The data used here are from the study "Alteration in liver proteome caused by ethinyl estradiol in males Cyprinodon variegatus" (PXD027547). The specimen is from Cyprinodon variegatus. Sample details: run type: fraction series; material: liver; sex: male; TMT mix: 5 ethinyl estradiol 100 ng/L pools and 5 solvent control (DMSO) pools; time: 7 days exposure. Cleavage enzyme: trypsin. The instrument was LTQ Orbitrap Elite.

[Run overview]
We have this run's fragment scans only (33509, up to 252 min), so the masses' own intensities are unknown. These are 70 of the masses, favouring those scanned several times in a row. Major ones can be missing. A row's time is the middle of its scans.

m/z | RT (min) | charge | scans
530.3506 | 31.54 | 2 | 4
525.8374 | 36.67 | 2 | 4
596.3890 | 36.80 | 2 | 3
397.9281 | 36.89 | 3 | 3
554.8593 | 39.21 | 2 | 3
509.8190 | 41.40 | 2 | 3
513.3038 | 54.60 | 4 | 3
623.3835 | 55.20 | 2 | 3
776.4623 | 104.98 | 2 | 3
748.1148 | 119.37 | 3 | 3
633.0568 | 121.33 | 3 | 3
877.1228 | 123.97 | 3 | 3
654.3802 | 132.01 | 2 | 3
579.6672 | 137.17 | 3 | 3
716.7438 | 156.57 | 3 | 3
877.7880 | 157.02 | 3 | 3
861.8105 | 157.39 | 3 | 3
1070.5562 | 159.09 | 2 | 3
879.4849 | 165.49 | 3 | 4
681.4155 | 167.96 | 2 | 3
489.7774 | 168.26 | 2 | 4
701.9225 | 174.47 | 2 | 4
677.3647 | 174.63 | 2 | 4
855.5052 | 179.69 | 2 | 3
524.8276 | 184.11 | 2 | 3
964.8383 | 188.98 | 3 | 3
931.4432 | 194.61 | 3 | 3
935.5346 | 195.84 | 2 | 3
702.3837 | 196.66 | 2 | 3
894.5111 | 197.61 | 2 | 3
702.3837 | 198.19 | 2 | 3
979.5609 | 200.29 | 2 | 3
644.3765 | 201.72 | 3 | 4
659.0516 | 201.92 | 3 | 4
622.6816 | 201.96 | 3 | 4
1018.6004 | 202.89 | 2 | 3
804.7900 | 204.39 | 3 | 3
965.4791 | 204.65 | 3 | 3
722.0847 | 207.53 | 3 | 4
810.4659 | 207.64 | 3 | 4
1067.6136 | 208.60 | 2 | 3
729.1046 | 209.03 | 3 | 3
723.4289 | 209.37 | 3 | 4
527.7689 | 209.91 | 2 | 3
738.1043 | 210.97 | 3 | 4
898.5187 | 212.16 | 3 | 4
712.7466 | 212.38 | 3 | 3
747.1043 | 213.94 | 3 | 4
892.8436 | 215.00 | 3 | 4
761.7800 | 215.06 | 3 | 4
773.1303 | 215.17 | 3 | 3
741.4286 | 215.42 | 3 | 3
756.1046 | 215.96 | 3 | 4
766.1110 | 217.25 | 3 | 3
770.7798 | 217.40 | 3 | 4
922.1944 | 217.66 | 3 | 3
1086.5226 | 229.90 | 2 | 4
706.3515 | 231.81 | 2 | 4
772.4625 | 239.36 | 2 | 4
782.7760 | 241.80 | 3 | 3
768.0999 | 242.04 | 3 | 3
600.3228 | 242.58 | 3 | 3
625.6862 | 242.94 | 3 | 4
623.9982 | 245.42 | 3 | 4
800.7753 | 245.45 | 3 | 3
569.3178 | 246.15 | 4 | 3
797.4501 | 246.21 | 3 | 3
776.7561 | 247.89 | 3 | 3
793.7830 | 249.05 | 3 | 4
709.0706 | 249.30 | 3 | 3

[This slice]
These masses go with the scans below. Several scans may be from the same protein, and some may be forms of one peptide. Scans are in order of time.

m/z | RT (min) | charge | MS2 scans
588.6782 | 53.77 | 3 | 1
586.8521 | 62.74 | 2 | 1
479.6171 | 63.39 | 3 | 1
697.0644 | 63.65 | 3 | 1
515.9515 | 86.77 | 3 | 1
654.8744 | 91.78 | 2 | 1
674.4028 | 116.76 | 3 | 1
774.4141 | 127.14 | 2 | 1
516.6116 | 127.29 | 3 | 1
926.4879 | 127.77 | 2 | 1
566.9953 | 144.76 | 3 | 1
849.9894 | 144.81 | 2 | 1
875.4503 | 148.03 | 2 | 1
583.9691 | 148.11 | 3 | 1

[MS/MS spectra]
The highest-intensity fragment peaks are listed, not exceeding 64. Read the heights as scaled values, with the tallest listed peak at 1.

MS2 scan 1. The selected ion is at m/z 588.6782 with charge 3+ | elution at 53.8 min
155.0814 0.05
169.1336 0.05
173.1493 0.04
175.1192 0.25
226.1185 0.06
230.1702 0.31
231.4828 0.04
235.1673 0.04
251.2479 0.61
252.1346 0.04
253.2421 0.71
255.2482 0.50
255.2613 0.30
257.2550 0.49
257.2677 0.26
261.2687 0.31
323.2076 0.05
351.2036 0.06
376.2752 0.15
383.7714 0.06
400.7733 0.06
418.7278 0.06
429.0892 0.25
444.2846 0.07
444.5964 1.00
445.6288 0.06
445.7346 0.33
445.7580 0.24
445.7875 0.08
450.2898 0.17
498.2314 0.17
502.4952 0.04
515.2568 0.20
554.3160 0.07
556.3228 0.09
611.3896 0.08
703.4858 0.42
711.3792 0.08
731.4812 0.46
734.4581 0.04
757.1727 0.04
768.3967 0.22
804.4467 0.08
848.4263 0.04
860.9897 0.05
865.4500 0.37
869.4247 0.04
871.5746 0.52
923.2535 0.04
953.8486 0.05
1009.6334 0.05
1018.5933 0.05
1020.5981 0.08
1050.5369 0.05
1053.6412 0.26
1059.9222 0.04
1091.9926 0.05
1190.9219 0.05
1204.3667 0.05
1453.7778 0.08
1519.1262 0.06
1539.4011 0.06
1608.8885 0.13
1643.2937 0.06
Top hit: [+229.1629]-K[+229.1629]GSPAPGPVPQDR
How sure: 0.99
Protein: Glutathione S-transferase omega (A0A3Q2DA87)
Interpreted peaks: 175.1192 (y1), 226.1185 (internal APG), 230.1702 (cleaved tag), 252.1346 (internal PGP), 351.2036 (internal PGPV), 450.2898 (b5++), 498.2314 (y4-NH3), 515.2568 (y4), 703.4858 (a3), 711.3792 (y6), 731.4812 (b3), 768.3967 (y7), 848.4263 (y8-NH3), 865.4500 (y8), 1053.6412 (b7)

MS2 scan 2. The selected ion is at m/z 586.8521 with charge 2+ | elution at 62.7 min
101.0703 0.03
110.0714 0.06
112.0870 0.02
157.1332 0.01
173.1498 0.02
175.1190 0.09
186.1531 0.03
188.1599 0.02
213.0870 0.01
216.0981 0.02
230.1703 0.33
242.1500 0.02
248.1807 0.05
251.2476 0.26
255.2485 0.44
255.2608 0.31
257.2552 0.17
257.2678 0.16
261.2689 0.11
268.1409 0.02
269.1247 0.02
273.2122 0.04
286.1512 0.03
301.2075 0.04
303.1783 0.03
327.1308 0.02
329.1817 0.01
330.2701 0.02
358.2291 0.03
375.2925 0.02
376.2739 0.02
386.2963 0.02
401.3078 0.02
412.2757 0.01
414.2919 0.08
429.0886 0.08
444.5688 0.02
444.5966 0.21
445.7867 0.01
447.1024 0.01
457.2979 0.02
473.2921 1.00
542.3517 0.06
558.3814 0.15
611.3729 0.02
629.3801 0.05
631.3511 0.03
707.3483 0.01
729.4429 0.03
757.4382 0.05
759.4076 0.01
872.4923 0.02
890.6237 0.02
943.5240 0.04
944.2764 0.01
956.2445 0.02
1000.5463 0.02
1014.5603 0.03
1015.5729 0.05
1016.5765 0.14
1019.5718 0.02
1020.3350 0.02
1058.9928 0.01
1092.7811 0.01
Top hit: [+229.1629]-ALQSQLQR
How sure: 0.90
Protein: SAC1 like phosphatidylinositide phosphatase b (A0A3Q2E7X4)
Interpreted peaks: 101.0703 (imm. Q), 112.0870 (imm. R-NH3), 175.1190 (y1), 230.1703 (cleaved tag), 273.2122 (a1), 286.1512 (y2-NH3), 301.2075 (b1), 303.1783 (y2), 386.2963 (a2), 414.2919 (b2), 542.3517 (b3), 611.3729 (b4-H2O), 629.3801 (b4), 631.3511 (y5), 729.4429 (a5), 757.4382 (b5), 759.4076 (y6), 872.4923 (y7)

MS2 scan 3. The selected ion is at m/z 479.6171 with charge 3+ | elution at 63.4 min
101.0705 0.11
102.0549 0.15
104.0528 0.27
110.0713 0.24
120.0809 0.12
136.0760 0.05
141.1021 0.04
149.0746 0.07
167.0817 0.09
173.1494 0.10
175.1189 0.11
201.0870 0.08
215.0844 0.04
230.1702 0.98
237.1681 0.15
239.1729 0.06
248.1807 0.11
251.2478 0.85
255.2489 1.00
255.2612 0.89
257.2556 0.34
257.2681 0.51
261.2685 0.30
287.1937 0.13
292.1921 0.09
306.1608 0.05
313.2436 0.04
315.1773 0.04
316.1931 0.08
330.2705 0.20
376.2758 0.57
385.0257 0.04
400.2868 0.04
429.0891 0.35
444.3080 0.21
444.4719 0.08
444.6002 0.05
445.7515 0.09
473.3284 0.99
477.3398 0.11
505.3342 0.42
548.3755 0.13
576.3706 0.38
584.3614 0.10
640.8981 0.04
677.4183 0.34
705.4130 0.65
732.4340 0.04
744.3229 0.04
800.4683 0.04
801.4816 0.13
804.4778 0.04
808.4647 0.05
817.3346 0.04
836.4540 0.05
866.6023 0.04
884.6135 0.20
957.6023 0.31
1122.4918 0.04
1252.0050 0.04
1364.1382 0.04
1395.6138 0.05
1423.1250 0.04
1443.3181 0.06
Top hit: K[+229.1629]FAEMQPK[+229.1629]
How sure: 0.90
Protein: Eukaryotic translation elongation factor 1 gamma (A0A3Q2GQB4)
Interpreted peaks: 101.0705 (imm. Q), 102.0549 (imm. E), 104.0528 (imm. M), 120.0809 (imm. F), 230.1702 (cleaved tag), 237.1681 (y2++), 330.2705 (a1), 376.2758 (y1), 473.3284 (y2), 477.3398 (a2), 505.3342 (b2), 548.3755 (a3), 576.3706 (b3), 584.3614 (y3-NH3), 677.4183 (a4), 705.4130 (b4), 732.4340 (y4), 808.4647 (a5), 836.4540 (b5)

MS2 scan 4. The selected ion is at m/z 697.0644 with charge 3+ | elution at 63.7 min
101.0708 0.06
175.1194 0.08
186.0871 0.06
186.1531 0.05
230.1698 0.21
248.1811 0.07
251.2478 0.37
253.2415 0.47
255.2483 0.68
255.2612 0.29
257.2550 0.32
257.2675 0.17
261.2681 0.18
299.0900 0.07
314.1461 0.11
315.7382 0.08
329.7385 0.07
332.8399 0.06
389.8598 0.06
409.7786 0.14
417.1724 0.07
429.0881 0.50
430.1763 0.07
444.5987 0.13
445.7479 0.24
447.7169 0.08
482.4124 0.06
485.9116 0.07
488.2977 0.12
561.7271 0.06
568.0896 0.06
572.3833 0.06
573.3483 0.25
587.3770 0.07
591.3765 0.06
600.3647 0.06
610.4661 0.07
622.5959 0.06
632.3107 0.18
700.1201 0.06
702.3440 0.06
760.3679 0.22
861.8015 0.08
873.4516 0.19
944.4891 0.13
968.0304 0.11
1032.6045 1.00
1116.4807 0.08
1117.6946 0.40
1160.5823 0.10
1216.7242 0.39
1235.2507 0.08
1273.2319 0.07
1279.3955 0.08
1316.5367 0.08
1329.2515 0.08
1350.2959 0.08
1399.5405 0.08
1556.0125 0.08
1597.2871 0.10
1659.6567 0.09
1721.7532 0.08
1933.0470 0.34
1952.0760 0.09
Top hit: [+229.1629]-K[+229.1629]ASTEGIAIQGQQGSR
How sure: 0.99
Protein: Nucleoporin 205 (A0A3Q2CDR8)
Interpreted peaks: 101.0708 (imm. Q), 175.1194 (y1), 230.1698 (cleaved tag), 314.1461 (internal QGQ), 329.7385 (b2++), 488.2977 (b5++), 573.3483 (b7++), 632.3107 (y6), 760.3679 (y7), 873.4516 (y8), 944.4891 (y9), 1032.6045 (b6), 1216.7242 (b8)

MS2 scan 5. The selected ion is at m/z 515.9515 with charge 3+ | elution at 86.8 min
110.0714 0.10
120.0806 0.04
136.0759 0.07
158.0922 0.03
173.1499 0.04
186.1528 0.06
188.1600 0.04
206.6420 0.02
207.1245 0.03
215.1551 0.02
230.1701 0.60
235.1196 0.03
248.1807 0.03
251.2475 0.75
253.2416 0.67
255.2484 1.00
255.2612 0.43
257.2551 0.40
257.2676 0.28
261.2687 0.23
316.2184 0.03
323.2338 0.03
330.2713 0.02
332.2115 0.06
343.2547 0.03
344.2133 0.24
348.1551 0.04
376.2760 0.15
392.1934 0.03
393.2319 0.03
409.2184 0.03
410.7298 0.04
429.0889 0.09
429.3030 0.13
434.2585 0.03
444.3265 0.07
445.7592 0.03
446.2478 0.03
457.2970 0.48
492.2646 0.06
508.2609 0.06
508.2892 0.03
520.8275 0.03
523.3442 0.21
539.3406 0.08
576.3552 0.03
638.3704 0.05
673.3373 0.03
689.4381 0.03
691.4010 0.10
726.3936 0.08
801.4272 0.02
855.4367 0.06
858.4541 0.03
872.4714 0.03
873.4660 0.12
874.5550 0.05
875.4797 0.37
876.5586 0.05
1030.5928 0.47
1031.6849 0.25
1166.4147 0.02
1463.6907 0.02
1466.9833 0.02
Top hit: [+229.1629]-NIPHEAFVYAR
How sure: 0.90
Protein: 4'-phosphopantetheine phosphatase (A0A3Q2FFA9)
Interpreted peaks: 110.0714 (imm. H), 120.0806 (imm. F), 136.0759 (imm. Y), 158.0922 (y1-NH3), 230.1701 (cleaved tag), 316.2184 (a1), 344.2133 (b1), 392.1934 (y3-NH3), 409.2184 (y3), 410.7298 (b5++), 429.3030 (a2), 446.2478 (b6++), 457.2970 (b2), 508.2892 (y4), 726.3936 (y6), 855.4367 (y7)

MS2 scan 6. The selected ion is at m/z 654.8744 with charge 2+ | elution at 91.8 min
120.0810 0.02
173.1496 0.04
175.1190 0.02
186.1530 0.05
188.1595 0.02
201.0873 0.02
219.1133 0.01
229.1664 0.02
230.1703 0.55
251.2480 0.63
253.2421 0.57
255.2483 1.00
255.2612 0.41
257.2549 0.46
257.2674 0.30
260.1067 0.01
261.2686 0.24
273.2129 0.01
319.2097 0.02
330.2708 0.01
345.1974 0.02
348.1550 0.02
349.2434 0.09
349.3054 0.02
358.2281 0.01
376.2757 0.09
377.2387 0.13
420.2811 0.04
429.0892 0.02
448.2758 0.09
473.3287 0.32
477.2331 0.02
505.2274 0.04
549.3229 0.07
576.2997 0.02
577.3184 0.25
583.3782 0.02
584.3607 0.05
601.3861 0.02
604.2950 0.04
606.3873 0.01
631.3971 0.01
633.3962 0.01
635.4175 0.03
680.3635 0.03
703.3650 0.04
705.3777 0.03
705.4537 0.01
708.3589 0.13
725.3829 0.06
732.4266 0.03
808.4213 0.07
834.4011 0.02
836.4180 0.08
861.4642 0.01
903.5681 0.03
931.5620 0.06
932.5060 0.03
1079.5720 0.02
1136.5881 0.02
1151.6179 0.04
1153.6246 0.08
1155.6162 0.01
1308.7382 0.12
Relative to scan 3, this peptide measures about 128.10 Da lighter. The peaks in common include scan 3's y1, y2 and y4. Shifted by that mass: that scan's b2 to 377.2387 (b1 here), b3 to 448.2758 (b2 here), b4 to 577.3184 (b3 here), b5 to 708.3589 (b4 here).
Top hit: [+229.1629]-FAEMQPK[+229.1629]
How sure: 0.99
Protein: Eukaryotic translation elongation factor 1 gamma (A0A3Q2GQB4)
Interpreted peaks: 120.0810 (imm. F), 230.1703 (cleaved tag), 349.2434 (a1), 376.2757 (y1), 377.2387 (b1), 420.2811 (a2), 448.2758 (b2), 473.3287 (y2), 549.3229 (a3), 577.3184 (b3), 583.3782 (y3-H2O), 584.3607 (y3-NH3), 601.3861 (y3), 680.3635 (a4), 708.3589 (b4), 732.4266 (y4), 808.4213 (a5), 836.4180 (b5), 861.4642 (y5), 932.5060 (y6), 1308.7382 (prec)

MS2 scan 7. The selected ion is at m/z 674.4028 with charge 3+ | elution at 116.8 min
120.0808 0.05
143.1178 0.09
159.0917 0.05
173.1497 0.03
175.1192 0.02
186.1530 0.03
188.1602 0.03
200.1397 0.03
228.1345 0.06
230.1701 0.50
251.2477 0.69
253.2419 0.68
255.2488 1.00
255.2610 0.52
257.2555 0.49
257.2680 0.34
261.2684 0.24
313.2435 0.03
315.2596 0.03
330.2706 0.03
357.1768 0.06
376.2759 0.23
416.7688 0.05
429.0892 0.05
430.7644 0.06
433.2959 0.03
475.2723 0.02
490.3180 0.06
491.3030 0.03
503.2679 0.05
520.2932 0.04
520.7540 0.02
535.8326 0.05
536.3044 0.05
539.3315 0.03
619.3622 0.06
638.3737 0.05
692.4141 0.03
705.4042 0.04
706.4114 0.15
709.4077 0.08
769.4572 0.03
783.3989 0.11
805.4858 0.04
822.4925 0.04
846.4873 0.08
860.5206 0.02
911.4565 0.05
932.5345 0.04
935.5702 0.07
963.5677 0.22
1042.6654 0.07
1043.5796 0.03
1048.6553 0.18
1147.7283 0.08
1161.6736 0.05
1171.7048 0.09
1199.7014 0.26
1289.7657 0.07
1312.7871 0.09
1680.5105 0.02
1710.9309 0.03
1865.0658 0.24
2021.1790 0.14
Top hit: [+229.1629]-GSEK[+229.1629]PLELAFDK[+229.1629]
How sure: 0.90
Protein: SAC1 like phosphatidylinositide phosphatase b (A0A3Q2E7X4)
Interpreted peaks: 120.0808 (imm. F), 230.1701 (cleaved tag), 376.2759 (y1), 430.7644 (b4++), 475.2723 (a3), 491.3030 (y2), 503.2679 (b3), 535.8326 (b6++), 638.3737 (y3), 692.4141 (b9++), 709.4077 (y4), 822.4925 (y5), 860.5206 (b4), 1161.6736 (y8), 1171.7048 (a7), 1199.7014 (b7), 1312.7871 (b8), 2021.1790 (prec)

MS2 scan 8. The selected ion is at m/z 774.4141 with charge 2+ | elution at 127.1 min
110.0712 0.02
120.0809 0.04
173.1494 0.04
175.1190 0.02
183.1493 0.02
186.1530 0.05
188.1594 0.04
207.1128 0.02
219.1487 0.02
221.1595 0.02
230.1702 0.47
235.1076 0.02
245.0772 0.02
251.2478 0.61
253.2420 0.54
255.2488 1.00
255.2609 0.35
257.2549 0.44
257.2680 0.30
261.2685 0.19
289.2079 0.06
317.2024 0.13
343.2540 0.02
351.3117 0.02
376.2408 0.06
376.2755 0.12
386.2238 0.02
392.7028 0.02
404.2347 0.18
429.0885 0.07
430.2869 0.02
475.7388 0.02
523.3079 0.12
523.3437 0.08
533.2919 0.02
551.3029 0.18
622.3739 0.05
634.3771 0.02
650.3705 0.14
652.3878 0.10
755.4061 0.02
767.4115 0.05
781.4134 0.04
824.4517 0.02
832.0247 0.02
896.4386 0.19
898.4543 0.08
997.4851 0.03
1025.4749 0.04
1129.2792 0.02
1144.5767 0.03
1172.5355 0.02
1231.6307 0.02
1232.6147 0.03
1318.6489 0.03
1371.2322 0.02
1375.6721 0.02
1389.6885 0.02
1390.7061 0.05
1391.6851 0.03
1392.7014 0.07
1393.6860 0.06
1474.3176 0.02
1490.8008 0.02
Top hit: [+229.1629]-SSFVMDEFK[+229.1629]
How sure: 0.99
Protein: Eukaryotic translation elongation factor 1 gamma (A0A3Q2GQB4)
Interpreted peaks: 120.0809 (imm. F), 230.1702 (cleaved tag), 289.2079 (a1), 317.2024 (b1), 376.2408 (a2), 376.2755 (y1), 386.2238 (b2-H2O), 404.2347 (b2), 523.3079 (a3), 523.3437 (y2), 533.2919 (b3-H2O), 551.3029 (b3), 622.3739 (a4), 634.3771 (y3-H2O), 650.3705 (b4), 652.3878 (y3), 767.4115 (y4), 781.4134 (b5), 896.4386 (b6), 898.4543 (y5), 997.4851 (a7), 1025.4749 (b7), 1231.6307 (y8)

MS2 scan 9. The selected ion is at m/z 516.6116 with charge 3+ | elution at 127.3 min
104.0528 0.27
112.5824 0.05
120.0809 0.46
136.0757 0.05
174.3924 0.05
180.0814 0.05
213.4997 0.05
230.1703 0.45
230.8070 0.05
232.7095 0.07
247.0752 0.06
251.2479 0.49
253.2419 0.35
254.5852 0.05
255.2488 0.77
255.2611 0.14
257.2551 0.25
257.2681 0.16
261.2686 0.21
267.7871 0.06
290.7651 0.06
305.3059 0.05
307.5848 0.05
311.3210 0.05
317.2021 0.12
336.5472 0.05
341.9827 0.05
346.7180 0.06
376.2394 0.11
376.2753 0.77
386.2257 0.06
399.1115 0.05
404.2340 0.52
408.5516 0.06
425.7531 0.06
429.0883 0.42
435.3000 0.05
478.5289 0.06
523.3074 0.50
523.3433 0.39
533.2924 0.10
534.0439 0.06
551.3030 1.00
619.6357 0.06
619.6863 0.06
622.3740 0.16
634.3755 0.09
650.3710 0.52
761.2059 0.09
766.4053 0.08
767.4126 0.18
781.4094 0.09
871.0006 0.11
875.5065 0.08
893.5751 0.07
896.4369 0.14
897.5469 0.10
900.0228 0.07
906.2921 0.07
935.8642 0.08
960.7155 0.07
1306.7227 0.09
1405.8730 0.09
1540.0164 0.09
The same neutral mass as scan 8, at another charge and at about the same time. Shared peaks include that scan's b2, b3, b4, b5, b6, y1, y2 and y4.
Top hit: [+229.1629]-SSFVMDEFK[+229.1629]
How sure: 0.99
Protein: Eukaryotic translation elongation factor 1 gamma (A0A3Q2GQB4)
Interpreted peaks: 104.0528 (imm. M), 120.0809 (imm. F), 230.1703 (cleaved tag), 247.0752 (internal MD), 317.2021 (b1), 376.2394 (a2), 376.2753 (y1), 386.2257 (b2-H2O), 404.2340 (b2), 523.3074 (a3), 523.3433 (y2), 533.2924 (b3-H2O), 551.3030 (b3), 622.3740 (a4), 634.3755 (y3-H2O), 650.3710 (b4), 767.4126 (y4), 781.4094 (b5), 896.4369 (b6)

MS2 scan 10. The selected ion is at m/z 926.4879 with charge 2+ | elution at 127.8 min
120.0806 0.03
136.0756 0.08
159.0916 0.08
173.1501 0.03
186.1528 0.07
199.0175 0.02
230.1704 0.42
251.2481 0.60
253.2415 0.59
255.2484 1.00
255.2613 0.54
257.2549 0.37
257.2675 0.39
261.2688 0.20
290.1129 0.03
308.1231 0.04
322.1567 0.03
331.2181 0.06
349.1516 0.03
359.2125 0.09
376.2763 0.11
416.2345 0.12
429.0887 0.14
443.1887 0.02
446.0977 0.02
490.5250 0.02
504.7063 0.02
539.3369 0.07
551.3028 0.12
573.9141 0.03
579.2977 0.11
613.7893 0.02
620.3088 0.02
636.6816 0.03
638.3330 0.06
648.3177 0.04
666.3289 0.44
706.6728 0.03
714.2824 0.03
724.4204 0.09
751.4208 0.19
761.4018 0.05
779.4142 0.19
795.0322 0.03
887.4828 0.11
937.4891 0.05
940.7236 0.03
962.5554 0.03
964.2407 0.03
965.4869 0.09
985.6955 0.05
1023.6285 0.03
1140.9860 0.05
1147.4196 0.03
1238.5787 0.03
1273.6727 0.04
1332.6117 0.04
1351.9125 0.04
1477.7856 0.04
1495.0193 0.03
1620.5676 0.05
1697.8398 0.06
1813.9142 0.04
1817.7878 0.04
Top hit: [+229.1629]-EGYSIWYGQYK[+229.1629]
How sure: 0.99
Protein: Eukaryotic translation elongation factor 1 gamma (A0A3Q2GQB4)
Interpreted peaks: 136.0756 (imm. Y), 159.0916 (imm. W), 230.1704 (cleaved tag), 290.1129 (internal GYS-H2O), 308.1231 (internal GYS), 331.2181 (a1), 349.1516 (internal YGQ), 359.2125 (b1), 376.2763 (y1), 416.2345 (b2), 539.3369 (y2), 551.3028 (a3), 579.2977 (b3), 638.3330 (a4), 648.3177 (b4-H2O), 666.3289 (b4), 724.4204 (y4), 751.4208 (a5), 761.4018 (b5-H2O), 779.4142 (b5), 887.4828 (y5), 965.4869 (b6), 1273.6727 (y8)

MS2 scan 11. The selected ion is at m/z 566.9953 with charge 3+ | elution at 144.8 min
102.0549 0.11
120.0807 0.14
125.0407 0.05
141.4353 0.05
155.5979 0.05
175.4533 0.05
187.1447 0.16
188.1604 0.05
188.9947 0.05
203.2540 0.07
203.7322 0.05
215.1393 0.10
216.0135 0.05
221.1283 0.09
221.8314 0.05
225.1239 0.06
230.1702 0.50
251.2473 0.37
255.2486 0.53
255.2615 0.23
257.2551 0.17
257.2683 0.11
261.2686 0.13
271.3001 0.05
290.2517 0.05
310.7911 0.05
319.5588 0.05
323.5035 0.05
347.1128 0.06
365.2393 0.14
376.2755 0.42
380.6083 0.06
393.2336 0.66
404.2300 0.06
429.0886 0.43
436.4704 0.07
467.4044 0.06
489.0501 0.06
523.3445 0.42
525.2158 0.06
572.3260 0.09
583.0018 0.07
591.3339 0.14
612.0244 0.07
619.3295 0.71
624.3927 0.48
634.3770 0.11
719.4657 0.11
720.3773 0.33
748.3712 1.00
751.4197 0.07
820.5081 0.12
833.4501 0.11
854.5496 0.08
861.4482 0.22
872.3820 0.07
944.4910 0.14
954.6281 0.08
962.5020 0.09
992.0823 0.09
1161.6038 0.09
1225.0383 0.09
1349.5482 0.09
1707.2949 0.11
Top hit: [+229.1629]-YPEELTLTFK[+229.1629]
How sure: 0.99
Protein: Eukaryotic translation elongation factor 1 gamma (A0A3Q2GQB4)
Interpreted peaks: 102.0549 (imm. E), 120.0807 (imm. F), 187.1447 (internal LT-CO), 215.1393 (internal LT), 230.1702 (cleaved tag), 365.2393 (a1), 376.2755 (y1), 393.2336 (b1), 523.3445 (y2), 591.3339 (a3), 619.3295 (b3), 624.3927 (y3), 719.4657 (y4-H2O), 720.3773 (a4), 748.3712 (b4), 820.5081 (y5-H2O), 861.4482 (b5), 944.4910 (b6-H2O), 962.5020 (b6)

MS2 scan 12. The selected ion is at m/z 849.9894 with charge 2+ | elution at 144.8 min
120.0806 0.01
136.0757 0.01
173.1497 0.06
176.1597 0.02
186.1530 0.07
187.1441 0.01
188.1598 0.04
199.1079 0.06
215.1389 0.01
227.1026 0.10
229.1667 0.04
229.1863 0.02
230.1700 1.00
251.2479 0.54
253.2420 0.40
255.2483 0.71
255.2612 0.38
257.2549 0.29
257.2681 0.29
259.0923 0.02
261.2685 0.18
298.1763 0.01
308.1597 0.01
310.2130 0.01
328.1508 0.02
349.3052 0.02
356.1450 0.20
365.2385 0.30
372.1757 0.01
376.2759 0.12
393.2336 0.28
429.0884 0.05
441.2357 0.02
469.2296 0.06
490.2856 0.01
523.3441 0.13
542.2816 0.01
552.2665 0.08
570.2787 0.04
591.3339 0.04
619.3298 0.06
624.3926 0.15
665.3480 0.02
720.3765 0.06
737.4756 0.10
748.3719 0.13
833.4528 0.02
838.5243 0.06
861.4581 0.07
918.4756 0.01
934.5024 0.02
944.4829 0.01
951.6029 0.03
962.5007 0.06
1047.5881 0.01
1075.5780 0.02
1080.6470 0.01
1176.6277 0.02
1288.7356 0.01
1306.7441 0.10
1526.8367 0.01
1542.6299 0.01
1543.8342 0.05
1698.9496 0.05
Same neutral mass as scan 11, in a different charge state and at about the same time. Shared peaks include scan 11's b1, b3, b4, b5, b6, y1, y2 and y3.
Top hit: [+229.1629]-YPEELTLTFK[+229.1629]
How sure: 0.99
Protein: Eukaryotic translation elongation factor 1 gamma (A0A3Q2GQB4)
Interpreted peaks: 120.0806 (imm. F), 136.0757 (imm. Y), 230.1700 (cleaved tag), 356.1450 (internal PEE), 365.2385 (a1), 372.1757 (internal EEL), 376.2759 (y1), 393.2336 (b1), 469.2296 (internal PEEL), 490.2856 (b2), 523.3441 (y2), 570.2787 (internal PEELT), 591.3339 (a3), 619.3298 (b3), 624.3926 (y3), 720.3765 (a4), 737.4756 (y4), 748.3719 (b4), 838.5243 (y5), 861.4581 (b5), 934.5024 (a6), 951.6029 (y6), 962.5007 (b6), 1047.5881 (a7), 1075.5780 (b7), 1080.6470 (y7), 1176.6277 (b8), 1288.7356 (y9-H2O), 1306.7441 (y9)

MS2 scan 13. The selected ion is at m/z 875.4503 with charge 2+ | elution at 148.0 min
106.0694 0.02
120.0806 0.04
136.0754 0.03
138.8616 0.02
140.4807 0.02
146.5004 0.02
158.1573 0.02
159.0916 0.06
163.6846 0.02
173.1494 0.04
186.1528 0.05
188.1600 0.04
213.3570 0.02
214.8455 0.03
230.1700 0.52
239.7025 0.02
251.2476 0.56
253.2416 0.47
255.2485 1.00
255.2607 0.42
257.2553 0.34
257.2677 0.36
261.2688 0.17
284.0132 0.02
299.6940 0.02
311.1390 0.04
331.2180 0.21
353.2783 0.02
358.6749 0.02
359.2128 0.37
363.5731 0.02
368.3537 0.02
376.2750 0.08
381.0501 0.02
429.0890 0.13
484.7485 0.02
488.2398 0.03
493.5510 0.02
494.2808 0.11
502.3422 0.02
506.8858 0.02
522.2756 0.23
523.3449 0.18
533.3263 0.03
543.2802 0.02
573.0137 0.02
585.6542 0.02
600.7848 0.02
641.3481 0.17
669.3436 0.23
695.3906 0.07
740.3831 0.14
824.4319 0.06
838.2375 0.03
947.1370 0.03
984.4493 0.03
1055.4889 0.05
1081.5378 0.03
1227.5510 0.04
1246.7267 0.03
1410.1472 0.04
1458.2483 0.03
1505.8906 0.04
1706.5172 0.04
Top hit: [+229.1629]-EYFAWEGDFK[+229.1629]
How sure: 0.99
Protein: Eukaryotic translation elongation factor 1 gamma (A0A3Q2GQB4)
Interpreted peaks: 120.0806 (imm. F), 136.0754 (imm. Y), 159.0916 (imm. W), 230.1700 (cleaved tag), 331.2180 (a1), 359.2128 (b1), 376.2750 (y1), 494.2808 (a2), 522.2756 (b2), 523.3449 (y2), 641.3481 (a3), 669.3436 (b3), 695.3906 (y4), 740.3831 (b4), 824.4319 (y5), 1227.5510 (b8)

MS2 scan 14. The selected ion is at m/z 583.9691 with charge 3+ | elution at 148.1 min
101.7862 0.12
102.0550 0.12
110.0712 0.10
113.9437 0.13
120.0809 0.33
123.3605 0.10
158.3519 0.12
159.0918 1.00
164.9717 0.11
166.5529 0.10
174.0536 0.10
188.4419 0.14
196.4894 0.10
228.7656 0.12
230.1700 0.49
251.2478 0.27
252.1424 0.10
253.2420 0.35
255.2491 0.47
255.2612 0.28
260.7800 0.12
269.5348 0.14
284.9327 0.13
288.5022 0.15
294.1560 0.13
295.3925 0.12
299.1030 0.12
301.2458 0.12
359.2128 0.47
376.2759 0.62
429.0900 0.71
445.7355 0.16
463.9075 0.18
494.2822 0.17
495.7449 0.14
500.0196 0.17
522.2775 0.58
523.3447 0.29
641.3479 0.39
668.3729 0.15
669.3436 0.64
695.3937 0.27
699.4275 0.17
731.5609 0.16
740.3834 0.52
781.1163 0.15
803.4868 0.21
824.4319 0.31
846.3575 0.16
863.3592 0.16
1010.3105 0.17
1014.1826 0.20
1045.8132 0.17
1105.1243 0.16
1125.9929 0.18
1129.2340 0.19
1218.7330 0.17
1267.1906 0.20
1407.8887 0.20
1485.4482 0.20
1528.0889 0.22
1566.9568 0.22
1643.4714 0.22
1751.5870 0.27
Same neutral mass as scan 13, at another charge and at about the same time. Recurring here: scan 13's b1, b2, b3, b4, y1, y2, y4 and y5.
Top hit: [+229.1629]-EYFAWEGDFK[+229.1629]
How sure: 0.99
Protein: Eukaryotic translation elongation factor 1 gamma (A0A3Q2GQB4)
Interpreted peaks: 102.0550 (imm. E), 120.0809 (imm. F), 159.0918 (imm. W), 230.1700 (cleaved tag), 359.2128 (b1), 376.2759 (y1), 494.2822 (a2), 522.2775 (b2), 523.3447 (y2), 641.3479 (a3), 669.3436 (b3), 695.3937 (y4), 740.3834 (b4), 824.4319 (y5)

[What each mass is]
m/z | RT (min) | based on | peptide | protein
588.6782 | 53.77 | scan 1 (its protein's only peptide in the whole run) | [+229.1629]-K[+229.1629]GSPAPGPVPQDR | Glutathione S-transferase omega (A0A3Q2DA87) (rests on one peptide)
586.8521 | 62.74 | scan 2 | [+229.1629]-ALQSQLQR | SAC1 like phosphatidylinositide phosphatase b (A0A3Q2E7X4)
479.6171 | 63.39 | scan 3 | K[+229.1629]FAEMQPK[+229.1629] | Eukaryotic translation elongation factor 1 gamma (A0A3Q2GQB4)
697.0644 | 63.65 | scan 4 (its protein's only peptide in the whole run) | [+229.1629]-K[+229.1629]ASTEGIAIQGQQGSR | Nucleoporin 205 (A0A3Q2CDR8) (rests on one peptide)
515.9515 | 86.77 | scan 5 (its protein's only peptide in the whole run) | [+229.1629]-NIPHEAFVYAR | 4'-phosphopantetheine phosphatase (A0A3Q2FFA9) (rests on one peptide)
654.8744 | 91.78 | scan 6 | [+229.1629]-FAEMQPK[+229.1629] | Eukaryotic translation elongation factor 1 gamma (A0A3Q2GQB4)
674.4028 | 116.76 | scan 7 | [+229.1629]-GSEK[+229.1629]PLELAFDK[+229.1629] | SAC1 like phosphatidylinositide phosphatase b (A0A3Q2E7X4)
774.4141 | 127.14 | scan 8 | [+229.1629]-SSFVMDEFK[+229.1629] | Eukaryotic translation elongation factor 1 gamma (A0A3Q2GQB4)
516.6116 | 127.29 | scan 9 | [+229.1629]-SSFVMDEFK[+229.1629] | Eukaryotic translation elongation factor 1 gamma (A0A3Q2GQB4)
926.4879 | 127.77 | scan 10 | [+229.1629]-EGYSIWYGQYK[+229.1629] | Eukaryotic translation elongation factor 1 gamma (A0A3Q2GQB4)
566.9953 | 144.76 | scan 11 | [+229.1629]-YPEELTLTFK[+229.1629] | Eukaryotic translation elongation factor 1 gamma (A0A3Q2GQB4)
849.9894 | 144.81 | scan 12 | [+229.1629]-YPEELTLTFK[+229.1629] | Eukaryotic translation elongation factor 1 gamma (A0A3Q2GQB4)
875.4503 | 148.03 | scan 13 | [+229.1629]-EYFAWEGDFK[+229.1629] | Eukaryotic translation elongation factor 1 gamma (A0A3Q2GQB4)
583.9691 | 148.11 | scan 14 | [+229.1629]-EYFAWEGDFK[+229.1629] | Eukaryotic translation elongation factor 1 gamma (A0A3Q2GQB4)

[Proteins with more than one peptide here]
- Scans 2 and 7: 2 peptides of SAC1 like phosphatidylinositide phosphatase b (A0A3Q2E7X4). These scans cover residues 329-340 and 424-431 of its 604 residues.
- Scans 3, 6, 8, 9, 10, 11, 12, 13 and 14: 6 peptides of Eukaryotic translation elongation factor 1 gamma (A0A3Q2GQB4). These scans cover residues 198-205, 264-272, 295-315 and 393-402 of its 415 residues.